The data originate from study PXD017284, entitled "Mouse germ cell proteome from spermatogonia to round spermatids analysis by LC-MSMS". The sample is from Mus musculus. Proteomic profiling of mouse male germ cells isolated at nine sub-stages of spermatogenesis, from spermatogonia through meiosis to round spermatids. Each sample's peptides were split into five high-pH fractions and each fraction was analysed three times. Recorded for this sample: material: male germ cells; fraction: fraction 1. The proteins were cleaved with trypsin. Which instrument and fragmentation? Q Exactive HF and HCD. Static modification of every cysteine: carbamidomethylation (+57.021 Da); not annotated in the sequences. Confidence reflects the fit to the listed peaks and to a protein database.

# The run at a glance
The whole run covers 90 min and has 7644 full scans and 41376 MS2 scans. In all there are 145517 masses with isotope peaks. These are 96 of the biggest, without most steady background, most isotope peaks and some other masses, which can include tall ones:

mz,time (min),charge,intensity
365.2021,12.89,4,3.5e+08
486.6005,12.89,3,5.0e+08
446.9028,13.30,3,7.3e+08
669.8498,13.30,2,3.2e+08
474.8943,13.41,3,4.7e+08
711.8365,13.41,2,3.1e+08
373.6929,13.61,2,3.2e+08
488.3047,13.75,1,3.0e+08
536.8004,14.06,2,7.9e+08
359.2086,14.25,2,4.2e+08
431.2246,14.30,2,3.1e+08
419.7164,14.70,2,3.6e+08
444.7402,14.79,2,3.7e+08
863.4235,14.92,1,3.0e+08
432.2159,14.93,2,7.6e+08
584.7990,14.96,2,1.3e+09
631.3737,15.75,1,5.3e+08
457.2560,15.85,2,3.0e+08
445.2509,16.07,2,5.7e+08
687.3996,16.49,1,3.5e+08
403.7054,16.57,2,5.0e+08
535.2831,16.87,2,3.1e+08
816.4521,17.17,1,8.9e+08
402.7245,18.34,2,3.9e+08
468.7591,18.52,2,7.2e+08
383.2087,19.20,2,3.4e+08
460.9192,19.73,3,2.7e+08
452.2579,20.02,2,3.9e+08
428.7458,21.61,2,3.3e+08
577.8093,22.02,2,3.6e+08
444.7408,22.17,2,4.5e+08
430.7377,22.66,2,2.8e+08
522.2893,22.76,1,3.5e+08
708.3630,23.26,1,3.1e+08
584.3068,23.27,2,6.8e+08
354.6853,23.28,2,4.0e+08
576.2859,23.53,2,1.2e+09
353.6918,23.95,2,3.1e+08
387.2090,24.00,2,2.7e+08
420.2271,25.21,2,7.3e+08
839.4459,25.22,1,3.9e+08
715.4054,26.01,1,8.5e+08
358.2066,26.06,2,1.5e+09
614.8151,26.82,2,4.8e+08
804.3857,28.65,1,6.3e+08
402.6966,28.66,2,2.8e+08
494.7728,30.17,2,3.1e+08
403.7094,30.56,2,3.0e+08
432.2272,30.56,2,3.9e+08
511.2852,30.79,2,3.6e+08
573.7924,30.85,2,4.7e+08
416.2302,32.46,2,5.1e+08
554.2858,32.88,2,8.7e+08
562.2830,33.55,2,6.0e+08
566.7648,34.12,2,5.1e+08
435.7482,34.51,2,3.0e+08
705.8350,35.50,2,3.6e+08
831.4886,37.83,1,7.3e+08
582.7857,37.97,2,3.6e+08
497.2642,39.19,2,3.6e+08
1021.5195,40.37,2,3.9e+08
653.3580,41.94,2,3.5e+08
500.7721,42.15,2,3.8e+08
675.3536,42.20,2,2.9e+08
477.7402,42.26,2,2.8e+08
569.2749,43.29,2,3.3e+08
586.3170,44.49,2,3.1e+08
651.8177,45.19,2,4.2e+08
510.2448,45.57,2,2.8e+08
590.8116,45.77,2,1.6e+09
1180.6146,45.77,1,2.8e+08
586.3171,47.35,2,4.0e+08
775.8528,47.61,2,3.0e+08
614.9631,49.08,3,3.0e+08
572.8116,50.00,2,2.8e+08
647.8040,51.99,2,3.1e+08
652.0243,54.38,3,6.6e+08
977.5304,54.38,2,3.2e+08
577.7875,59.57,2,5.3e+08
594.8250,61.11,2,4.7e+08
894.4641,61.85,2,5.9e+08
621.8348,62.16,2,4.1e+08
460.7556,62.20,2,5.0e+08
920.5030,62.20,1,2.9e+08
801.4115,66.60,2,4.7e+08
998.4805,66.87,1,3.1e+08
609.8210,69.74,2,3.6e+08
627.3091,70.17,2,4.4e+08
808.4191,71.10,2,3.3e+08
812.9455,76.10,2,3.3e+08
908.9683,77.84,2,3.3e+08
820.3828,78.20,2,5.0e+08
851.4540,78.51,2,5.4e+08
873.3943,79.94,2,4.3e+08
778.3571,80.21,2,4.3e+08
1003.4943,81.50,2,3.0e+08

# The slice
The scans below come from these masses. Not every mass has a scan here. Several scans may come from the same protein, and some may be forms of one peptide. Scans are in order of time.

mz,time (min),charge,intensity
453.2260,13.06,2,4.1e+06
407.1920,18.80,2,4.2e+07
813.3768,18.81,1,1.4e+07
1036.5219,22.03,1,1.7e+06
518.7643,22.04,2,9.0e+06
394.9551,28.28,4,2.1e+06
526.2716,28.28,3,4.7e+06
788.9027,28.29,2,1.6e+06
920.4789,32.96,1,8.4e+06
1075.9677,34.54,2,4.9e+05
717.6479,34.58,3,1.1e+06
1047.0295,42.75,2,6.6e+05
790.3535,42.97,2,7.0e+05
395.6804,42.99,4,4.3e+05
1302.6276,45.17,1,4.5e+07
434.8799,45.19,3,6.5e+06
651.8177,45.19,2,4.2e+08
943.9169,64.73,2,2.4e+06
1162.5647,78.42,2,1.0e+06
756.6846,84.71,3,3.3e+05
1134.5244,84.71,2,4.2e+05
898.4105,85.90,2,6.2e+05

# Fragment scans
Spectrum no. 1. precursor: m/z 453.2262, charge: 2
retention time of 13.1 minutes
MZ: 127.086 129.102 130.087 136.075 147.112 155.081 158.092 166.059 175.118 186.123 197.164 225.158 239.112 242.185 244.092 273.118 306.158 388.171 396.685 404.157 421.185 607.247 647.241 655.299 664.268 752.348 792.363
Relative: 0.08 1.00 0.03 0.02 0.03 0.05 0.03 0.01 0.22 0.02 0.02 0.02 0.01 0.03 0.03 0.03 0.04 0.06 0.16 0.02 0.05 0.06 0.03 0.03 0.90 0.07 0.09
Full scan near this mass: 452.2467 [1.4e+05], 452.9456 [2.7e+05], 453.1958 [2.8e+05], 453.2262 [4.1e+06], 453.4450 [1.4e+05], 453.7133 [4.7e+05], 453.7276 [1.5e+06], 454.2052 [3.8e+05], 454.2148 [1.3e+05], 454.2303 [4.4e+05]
Annotation: 175.118 is y_1; 421.185 is y_3; 607.247 is y_5; 664.268 is y_6; 792.363 is y_7; 396.685 is y_7++; 242.185 is b_2; 158.092 is y_1-NH3; 273.118 is y_2-NH3; 404.157 is y_3-NH3; 647.241 is y_6-NH3; 388.171 is y_7-NH3++; 225.158 is b_2-NH3; 186.123 is KG internal; 244.092 is GGE internal
Potential peptides:
- IKGGEMDR, 0.99

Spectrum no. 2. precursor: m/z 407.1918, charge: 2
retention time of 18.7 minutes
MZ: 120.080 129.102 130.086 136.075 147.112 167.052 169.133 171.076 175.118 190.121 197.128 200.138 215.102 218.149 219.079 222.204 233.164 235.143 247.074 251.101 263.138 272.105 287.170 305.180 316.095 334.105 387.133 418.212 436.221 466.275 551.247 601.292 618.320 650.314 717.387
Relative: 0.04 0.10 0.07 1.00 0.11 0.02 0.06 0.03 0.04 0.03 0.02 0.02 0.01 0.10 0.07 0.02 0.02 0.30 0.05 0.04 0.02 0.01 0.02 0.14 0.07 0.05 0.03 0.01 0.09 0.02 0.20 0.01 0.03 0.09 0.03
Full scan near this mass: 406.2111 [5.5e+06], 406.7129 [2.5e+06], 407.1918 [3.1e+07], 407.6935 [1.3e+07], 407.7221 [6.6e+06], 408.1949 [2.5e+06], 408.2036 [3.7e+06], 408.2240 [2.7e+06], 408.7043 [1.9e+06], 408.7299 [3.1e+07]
Annotation: 147.112 is y_1; 218.149 is y_2; 305.180 is y_3; 436.221 is y_4; 551.247 is y_5; 650.314 is y_6; 263.138 is b_2; 129.102 is y_1-H2O; 130.086 is y_1-NH3; 200.138 is y_2-H2O; 287.170 is y_3-H2O; 418.212 is y_4-H2O; 235.143 is a_2; 215.102 is VD internal; 219.079 is MS internal; 247.074 is DM internal; 316.095 is DMS-H2O internal; 334.105 is DMS internal; 136.075 is imm. Y
Potential peptides:
- YVDMSAK, 0.99

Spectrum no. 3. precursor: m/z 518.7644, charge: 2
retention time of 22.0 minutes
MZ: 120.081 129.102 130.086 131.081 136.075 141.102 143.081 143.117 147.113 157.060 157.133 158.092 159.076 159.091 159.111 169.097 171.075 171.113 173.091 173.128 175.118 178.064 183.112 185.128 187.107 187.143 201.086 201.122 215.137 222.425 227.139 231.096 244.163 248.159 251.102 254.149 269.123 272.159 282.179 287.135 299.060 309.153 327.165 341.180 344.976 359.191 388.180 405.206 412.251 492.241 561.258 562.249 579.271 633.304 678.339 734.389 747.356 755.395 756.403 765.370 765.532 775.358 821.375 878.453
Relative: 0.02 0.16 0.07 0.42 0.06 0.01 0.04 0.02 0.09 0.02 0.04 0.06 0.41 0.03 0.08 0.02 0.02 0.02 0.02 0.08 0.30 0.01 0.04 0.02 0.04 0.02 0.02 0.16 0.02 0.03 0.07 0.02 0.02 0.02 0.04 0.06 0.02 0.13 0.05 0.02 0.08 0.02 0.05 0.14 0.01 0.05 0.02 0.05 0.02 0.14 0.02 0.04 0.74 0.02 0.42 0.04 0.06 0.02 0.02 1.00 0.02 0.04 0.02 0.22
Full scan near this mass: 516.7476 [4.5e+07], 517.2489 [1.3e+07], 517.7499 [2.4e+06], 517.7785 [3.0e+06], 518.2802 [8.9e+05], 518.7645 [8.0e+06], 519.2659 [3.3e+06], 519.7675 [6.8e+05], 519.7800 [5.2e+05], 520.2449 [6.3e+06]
Annotation: 175.118 is y_1; 405.206 is y_3; 492.241 is y_4; 579.271 is y_5; 678.339 is y_6; 765.370 is y_7; 878.453 is y_8; 159.076 is b_2; 272.159 is b_3; 359.191 is b_4; 158.092 is y_1-NH3; 287.135 is y_2-NH3; 388.180 is y_3-NH3; 561.258 is y_5-H2O; 562.249 is y_5-NH3; 747.356 is y_7-H2O; 254.149 is b_3-H2O; 341.180 is b_4-H2O; 131.081 is a_2; 244.163 is a_3; 157.133 is AL-CO internal; 159.111 is SV-CO internal; 169.097 is SV-H2O internal; 173.128 is LS-CO internal; 183.112 is LS-H2O internal; 185.128 is AL internal; 187.107 is SV internal; 201.122 is LS internal; 231.096 is TE internal
Potential peptides:
- SALSVSSTER, 0.99

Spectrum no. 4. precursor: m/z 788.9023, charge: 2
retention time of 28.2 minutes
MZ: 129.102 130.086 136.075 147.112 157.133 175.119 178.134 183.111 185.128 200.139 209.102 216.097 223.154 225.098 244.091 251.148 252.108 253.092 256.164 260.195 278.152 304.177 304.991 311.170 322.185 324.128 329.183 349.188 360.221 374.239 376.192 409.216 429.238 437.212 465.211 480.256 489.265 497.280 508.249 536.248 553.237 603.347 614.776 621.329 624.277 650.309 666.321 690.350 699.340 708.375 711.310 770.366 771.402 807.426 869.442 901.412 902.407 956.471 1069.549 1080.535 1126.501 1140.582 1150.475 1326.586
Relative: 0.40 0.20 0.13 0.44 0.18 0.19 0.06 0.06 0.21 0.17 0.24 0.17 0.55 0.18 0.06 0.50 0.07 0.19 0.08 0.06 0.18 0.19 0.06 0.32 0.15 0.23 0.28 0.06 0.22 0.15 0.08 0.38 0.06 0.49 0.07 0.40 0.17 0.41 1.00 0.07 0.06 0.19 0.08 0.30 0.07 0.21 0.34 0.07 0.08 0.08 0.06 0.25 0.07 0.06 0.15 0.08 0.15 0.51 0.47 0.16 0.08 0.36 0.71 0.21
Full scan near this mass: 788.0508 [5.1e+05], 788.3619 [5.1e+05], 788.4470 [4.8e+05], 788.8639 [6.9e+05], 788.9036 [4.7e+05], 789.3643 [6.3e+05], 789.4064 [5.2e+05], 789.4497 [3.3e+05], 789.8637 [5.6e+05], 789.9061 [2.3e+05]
Annotation: 147.112 is y_1; 360.221 is y_3; 497.280 is y_4; 699.340 is y_6; 770.366 is y_7; 869.442 is y_8; 956.471 is y_9; 1069.549 is y_10; 1140.582 is y_11; 185.128 is b_2; 437.212 is b_4; 508.249 is b_5; 621.329 is b_6; 708.375 is b_7; 807.426 is b_8; 1080.535 is b_11; 666.321 is b_13++; 129.102 is y_1-H2O; 130.086 is y_1-NH3; 480.256 is y_4-NH3; 690.350 is b_7-H2O; 157.133 is a_2; 409.216 is a_4; 209.102 is HA internal; 225.098 is DH-CO internal; 252.108 is HN internal; 253.092 is DH internal; 322.185 is HAI internal; 324.128 is DHA internal
Potential peptides:
- ALDHAISVASDHNVK, 0.99

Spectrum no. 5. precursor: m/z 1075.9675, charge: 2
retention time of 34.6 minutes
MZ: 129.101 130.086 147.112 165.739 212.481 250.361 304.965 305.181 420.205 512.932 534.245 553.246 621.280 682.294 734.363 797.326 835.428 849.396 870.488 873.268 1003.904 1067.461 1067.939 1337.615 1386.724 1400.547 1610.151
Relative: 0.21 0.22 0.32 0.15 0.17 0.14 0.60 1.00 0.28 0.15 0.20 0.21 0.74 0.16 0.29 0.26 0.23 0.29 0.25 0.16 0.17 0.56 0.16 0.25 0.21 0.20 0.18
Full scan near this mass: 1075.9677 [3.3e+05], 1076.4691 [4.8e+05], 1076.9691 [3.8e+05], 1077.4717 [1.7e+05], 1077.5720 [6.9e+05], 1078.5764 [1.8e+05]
Annotation: 147.112 is y_1; 305.181 is y_3; 420.205 is y_4; 534.245 is y_5; 621.280 is y_6; 734.363 is y_7; 849.396 is y_8; 1337.615 is y_13; 129.101 is y_1-H2O; 130.086 is y_1-NH3; 553.246 is y_10-NH3++; 682.294 is b_6-NH3; 797.326 is b_7-NH3; 1400.547 is b_13-NH3; 1067.461 is prec-NH3++
Potential peptides:
- QFQGHTDGASCIDISNDGTK, 0.90

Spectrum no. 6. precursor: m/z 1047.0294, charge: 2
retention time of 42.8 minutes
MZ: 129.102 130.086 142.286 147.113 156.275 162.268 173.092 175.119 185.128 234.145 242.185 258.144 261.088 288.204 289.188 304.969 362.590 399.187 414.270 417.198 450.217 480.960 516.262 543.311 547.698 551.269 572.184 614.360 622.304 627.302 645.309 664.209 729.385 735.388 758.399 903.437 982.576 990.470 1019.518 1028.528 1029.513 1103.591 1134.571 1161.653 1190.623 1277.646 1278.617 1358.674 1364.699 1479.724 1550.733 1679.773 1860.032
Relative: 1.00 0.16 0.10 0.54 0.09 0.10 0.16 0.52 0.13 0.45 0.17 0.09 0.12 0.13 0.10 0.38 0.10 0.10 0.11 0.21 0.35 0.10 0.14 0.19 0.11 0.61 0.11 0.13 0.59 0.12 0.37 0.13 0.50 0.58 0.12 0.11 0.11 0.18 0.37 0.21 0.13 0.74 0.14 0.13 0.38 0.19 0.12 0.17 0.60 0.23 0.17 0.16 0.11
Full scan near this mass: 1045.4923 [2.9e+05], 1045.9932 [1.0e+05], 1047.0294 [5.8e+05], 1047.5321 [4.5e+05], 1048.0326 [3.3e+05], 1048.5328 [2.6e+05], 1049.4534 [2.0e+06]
Annotation: 147.113 is y_1; 234.145 is y_2; 450.217 is y_4; 551.269 is y_5; 622.304 is y_6; 735.388 is y_7; 1103.591 is y_11; 1190.623 is y_12; 1277.646 is y_13; 1364.699 is y_14; 1479.724 is y_15; 1550.733 is y_16; 1679.773 is y_17; 242.185 is b_2; 414.270 is b_4; 543.311 is b_5; 614.360 is b_6; 729.385 is b_7; 903.437 is b_9; 990.470 is b_10; 1358.674 is b_14; 129.102 is y_1-H2O; 130.086 is y_1-NH3; 173.092 is TA internal; 185.128 is LA internal
Potential peptides:
- KLTAEADSSSPTGILATSESK, 0.99

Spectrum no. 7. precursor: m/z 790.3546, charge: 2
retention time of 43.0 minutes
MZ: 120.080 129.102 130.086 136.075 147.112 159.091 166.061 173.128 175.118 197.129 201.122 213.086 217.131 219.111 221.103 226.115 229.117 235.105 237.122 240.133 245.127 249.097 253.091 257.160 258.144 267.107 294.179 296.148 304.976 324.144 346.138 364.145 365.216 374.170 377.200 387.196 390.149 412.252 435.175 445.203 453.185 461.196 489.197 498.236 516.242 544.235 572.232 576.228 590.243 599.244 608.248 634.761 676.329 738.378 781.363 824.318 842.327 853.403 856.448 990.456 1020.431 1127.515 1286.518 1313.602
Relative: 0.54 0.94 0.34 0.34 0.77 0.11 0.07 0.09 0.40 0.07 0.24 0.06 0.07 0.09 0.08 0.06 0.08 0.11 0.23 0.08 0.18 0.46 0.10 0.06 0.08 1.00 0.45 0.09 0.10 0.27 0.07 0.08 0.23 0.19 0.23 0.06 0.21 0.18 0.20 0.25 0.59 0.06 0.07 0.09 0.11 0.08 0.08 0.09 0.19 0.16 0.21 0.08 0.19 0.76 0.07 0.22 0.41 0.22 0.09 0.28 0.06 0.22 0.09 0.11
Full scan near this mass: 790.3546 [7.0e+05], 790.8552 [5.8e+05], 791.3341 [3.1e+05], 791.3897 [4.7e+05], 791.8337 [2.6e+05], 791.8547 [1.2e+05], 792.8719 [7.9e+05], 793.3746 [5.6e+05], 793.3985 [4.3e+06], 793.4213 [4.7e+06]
Annotation: 147.112 is y_1; 294.179 is y_2; 365.216 is y_3; 738.378 is y_6; 853.403 is y_7; 990.456 is y_8; 1127.515 is y_9; 1313.602 is y_10; 267.107 is b_2; 453.185 is b_3; 590.243 is b_4; 842.327 is b_6; 608.248 is b_9++; 1286.518 is b_10; 129.102 is y_1-H2O; 130.086 is y_1-NH3; 249.097 is b_2-H2O; 435.175 is b_3-H2O; 572.232 is b_4-H2O; 824.318 is b_6-H2O; 599.244 is b_9-H2O++; 634.761 is b_10-H2O++; 213.086 is DP internal; 217.131 is PF-CO internal; 219.111 is AF internal; 245.127 is PF internal; 253.091 is HD internal; 296.148 is HW-CO internal; 324.144 is HW internal; 374.170 is PFE internal; 390.149 is HHD internal; 445.203 is PFEA internal; 489.197 is DPFE internal; 576.228 is WHHD internal; 120.080 is imm. F; 159.091 is imm. W
Potential peptides:
- EHWHHDPFEAFK, 0.99

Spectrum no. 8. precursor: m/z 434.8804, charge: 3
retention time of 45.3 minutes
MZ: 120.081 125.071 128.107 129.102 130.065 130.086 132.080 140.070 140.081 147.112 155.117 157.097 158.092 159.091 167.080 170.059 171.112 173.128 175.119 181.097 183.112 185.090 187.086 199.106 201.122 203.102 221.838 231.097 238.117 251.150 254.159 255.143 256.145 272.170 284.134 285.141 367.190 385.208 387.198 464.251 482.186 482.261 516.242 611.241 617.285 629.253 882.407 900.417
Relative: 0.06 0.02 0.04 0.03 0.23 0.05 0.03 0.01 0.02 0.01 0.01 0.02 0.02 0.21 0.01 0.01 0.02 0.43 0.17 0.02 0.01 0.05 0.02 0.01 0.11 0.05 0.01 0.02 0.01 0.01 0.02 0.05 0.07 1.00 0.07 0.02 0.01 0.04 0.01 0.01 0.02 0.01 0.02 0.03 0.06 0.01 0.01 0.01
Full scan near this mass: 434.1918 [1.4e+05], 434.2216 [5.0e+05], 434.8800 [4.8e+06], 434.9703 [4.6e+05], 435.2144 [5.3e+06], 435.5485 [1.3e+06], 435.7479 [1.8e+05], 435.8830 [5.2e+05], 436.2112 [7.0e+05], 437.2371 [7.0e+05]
Annotation: 175.119 is y_1; 272.170 is y_2; 387.198 is y_3; 516.242 is y_4; 617.285 is y_5; 900.417 is y_7; 201.122 is b_2; 158.092 is y_1-NH3; 254.159 is y_2-H2O; 255.143 is y_2-NH3; 882.407 is y_7-H2O; 183.112 is b_2-H2O; 385.208 is b_4-H2O; 482.261 is b_5-H2O; 173.128 is a_2; 171.112 is TP-CO internal; 181.097 is TP-H2O internal; 185.090 is TT-H2O internal; 199.106 is TP internal; 203.102 is TT internal; 231.097 is TE internal; 629.253 is PWTED internal; 159.091 is imm. W
Potential peptides:
- TVTTPWTEDPR, 0.99

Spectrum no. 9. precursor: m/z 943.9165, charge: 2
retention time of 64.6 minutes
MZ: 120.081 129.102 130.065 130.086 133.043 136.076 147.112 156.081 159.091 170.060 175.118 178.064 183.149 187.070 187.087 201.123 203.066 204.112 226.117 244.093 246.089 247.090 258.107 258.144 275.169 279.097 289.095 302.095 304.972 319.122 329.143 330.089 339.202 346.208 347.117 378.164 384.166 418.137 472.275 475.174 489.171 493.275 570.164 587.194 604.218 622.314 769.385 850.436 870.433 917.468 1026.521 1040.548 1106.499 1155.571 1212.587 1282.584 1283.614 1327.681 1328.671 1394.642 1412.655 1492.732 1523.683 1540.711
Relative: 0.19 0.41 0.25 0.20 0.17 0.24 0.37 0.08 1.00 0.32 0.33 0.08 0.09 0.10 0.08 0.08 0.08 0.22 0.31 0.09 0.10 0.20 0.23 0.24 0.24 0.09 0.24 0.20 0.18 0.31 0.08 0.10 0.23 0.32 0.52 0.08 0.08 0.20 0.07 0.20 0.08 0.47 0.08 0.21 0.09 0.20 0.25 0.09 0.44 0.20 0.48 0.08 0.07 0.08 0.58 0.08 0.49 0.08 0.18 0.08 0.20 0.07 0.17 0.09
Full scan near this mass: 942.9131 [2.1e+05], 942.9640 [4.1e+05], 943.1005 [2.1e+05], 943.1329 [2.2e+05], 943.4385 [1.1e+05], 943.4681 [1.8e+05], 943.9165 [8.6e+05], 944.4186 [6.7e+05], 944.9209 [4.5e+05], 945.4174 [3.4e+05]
Annotation: 147.112 is y_1; 275.169 is y_2; 346.208 is y_3; 493.275 is y_4; 622.314 is y_5; 769.385 is y_6; 870.433 is y_7; 1026.521 is y_9; 1155.571 is y_10; 1212.587 is y_11; 1283.614 is y_12; 1412.655 is y_13; 1540.711 is y_14; 347.117 is b_2; 475.174 is b_3; 604.218 is b_4; 129.102 is y_1-H2O; 130.086 is y_1-NH3; 258.144 is y_2-NH3; 1394.642 is y_13-H2O; 1523.683 is y_14-NH3; 587.194 is b_4-NH3; 319.122 is a_2; 187.070 is GE internal; 201.123 is VT internal; 244.093 is GEG internal; 258.107 is QE internal; 289.095 is CQ internal; 329.143 is QEA internal; 378.164 is TFE internal; 418.137 is CQE internal; 489.171 is CQEA internal; 120.081 is imm. F; 133.043 is imm. C(cam); 159.091 is imm. W
Potential peptides:
- WCQEAGEGVTFEFAQK, 0.99

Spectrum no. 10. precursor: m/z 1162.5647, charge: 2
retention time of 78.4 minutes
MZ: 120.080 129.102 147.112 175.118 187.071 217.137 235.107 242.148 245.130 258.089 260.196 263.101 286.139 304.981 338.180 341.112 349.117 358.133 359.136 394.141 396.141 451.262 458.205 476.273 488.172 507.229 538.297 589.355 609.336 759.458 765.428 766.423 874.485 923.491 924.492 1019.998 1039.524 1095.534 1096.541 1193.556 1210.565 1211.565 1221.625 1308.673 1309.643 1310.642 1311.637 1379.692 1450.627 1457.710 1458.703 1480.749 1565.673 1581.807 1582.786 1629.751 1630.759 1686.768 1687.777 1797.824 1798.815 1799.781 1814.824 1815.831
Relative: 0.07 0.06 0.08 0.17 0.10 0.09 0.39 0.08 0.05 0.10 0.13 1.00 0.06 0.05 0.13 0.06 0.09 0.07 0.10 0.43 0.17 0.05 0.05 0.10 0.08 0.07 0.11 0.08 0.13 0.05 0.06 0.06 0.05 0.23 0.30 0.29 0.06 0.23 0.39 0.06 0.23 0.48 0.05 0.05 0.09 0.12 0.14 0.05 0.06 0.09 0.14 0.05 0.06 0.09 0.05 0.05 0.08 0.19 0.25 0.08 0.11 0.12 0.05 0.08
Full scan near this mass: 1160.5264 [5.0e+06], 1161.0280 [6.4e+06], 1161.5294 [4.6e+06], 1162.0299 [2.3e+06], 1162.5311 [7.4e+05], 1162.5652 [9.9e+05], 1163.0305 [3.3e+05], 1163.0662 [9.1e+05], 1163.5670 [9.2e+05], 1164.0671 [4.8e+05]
Annotation: 147.112 is y_1; 260.196 is y_2; 476.273 is y_4; 589.355 is y_5; 759.458 is y_7; 874.485 is y_8; 1221.625 is y_11; 1308.673 is y_12; 1379.692 is y_13; 1480.749 is y_14; 1581.807 is y_15; 1019.998 is y_19++; 187.071 is b_2; 286.139 is b_3; 1565.673 is b_15; 129.102 is y_1-H2O
Potential peptides:
- GEVPCTVTTASPLDDAVLSELK, carrying a sodium ion in place of a proton (+21.982 Da) at an undetermined site, 0.90

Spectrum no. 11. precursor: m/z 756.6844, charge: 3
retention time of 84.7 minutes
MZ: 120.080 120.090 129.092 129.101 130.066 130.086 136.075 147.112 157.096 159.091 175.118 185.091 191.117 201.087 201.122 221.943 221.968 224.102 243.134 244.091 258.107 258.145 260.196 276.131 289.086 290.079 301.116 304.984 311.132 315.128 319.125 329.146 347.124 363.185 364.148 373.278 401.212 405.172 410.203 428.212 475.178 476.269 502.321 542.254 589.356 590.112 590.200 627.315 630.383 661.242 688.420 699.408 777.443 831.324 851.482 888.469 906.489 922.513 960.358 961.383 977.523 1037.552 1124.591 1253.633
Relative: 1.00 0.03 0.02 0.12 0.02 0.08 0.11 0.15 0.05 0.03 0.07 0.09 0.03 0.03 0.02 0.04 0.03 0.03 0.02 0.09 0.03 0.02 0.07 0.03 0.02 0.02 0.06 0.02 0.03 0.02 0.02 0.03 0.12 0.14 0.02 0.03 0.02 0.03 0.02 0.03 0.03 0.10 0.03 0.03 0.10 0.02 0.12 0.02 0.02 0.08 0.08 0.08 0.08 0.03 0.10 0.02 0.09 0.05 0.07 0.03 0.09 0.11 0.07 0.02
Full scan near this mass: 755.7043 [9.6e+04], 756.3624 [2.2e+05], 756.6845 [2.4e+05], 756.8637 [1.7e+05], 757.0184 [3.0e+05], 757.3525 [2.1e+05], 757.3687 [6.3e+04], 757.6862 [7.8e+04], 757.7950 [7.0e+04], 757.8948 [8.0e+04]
Annotation: 147.112 is y_1; 260.196 is y_2; 373.278 is y_3; 502.321 is y_4; 630.383 is y_5; 777.443 is y_6; 906.489 is y_7; 977.523 is y_8; 1124.591 is y_9; 1253.633 is y_10; 627.315 is y_10++; 185.091 is b_2; 129.101 is y_1-H2O; 130.086 is y_1-NH3; 888.469 is y_7-H2O; 157.096 is a_2; 201.087 is AE internal; 243.134 is EL internal; 258.107 is QE internal; 276.131 is FQ internal; 290.079 is CE internal; 329.146 is PSGS internal; 405.172 is EFQ internal; 428.212 is PSGSV internal; 542.254 is PSGSVN internal; 120.080 is imm. F
Potential peptides:
- [Acetyl]-AAPSGSVNCEEFAEFQELLK, 0.99

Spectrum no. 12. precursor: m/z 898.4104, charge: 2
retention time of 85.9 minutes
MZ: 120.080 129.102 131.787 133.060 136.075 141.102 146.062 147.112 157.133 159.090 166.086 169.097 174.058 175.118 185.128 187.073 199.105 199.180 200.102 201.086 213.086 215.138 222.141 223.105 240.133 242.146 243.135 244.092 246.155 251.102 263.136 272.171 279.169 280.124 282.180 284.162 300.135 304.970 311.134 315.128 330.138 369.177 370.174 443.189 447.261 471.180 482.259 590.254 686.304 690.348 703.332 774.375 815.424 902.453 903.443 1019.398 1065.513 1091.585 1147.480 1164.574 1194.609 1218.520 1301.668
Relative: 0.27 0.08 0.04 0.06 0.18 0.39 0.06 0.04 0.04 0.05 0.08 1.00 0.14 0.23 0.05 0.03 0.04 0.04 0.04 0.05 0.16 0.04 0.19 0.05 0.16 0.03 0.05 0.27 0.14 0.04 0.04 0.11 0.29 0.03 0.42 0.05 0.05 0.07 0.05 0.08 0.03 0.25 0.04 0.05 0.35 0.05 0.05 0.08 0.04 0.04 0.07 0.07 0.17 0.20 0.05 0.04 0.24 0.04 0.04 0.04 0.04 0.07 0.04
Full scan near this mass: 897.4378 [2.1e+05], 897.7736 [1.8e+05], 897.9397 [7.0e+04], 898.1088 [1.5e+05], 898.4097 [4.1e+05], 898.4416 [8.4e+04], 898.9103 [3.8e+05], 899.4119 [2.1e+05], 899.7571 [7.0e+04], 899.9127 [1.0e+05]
Annotation: 166.086 is y_1; 279.169 is y_2; 447.261 is y_4; 244.092 is b_2; 315.128 is b_3; 443.189 is b_4; 590.254 is b_5; 703.332 is b_6; 774.375 is b_7; 1147.480 is b_10; 1218.520 is b_11; 686.304 is b_6-NH3; 282.180 is PAL internal; 300.135 is AMP internal; 120.080 is imm. F
Potential peptides:
- DQAQFLADEEAMPALF, 0.99

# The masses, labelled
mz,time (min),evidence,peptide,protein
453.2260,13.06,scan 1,IKGGEMDR,Mars1
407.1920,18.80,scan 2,YVDMSAK,Atp5po
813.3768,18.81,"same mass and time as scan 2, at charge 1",YVDMSAK,Atp5po
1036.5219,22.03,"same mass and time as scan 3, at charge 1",SALSVSSTER,Scml2
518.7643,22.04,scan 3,SALSVSSTER,Scml2
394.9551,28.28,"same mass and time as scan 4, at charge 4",ALDHAISVASDHNVK,Paxbp1
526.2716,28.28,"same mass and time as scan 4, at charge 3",ALDHAISVASDHNVK,Paxbp1
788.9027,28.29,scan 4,ALDHAISVASDHNVK,Paxbp1
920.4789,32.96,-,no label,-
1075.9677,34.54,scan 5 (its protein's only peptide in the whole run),QFQGHTDGASCIDISNDGTK,Tle4 (or a close relative) (rests on one peptide)
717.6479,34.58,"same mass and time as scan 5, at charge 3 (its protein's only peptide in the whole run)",QFQGHTDGASCIDISNDGTK,Tle4 (or a close relative) (rests on one peptide)
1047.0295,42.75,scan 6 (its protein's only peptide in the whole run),KLTAEADSSSPTGILATSESK,Shtn1 (rests on one peptide)
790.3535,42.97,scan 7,EHWHHDPFEAFK,Acy1
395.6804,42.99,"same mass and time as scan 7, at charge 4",EHWHHDPFEAFK,Acy1
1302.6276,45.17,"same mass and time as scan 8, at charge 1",TVTTPWTEDPR,Scml2
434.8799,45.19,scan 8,TVTTPWTEDPR,Scml2
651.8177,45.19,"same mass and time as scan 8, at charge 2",TVTTPWTEDPR,Scml2
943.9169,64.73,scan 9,WCQEAGEGVTFEFAQK,Acy1
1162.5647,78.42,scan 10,GEVPCTVTTASPLDDAVLSELK with a sodium ion in place of a proton (+21.982 Da); the site is not settled,Atp5po
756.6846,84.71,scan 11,[Acetyl]-AAPSGSVNCEEFAEFQELLK,Mix23
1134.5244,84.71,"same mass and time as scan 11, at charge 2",[Acetyl]-AAPSGSVNCEEFAEFQELLK,Mix23
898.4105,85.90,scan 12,DQAQFLADEEAMPALF,Scml2

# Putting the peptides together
- Scans 2 and 10: 2 peptides of ATP synthase peripheral stalk subunit OSCP, mitochondrial (Atp5po, Q9DB20). These scans cover residues 137-158 and 193-199 of its 213 residues.
- Scans 3, 8 and 12: 3 peptides of Scm polycomb group protein like 2 (Scml2, B1AVB2). These scans cover residues 425-435 and 516-541 of its 827 residues.
- Scans 7 and 9: 2 peptides of Aminoacylase-1 (Acy1, Q99JW2). These scans cover residues 89-100 and 293-308 of its 408 residues.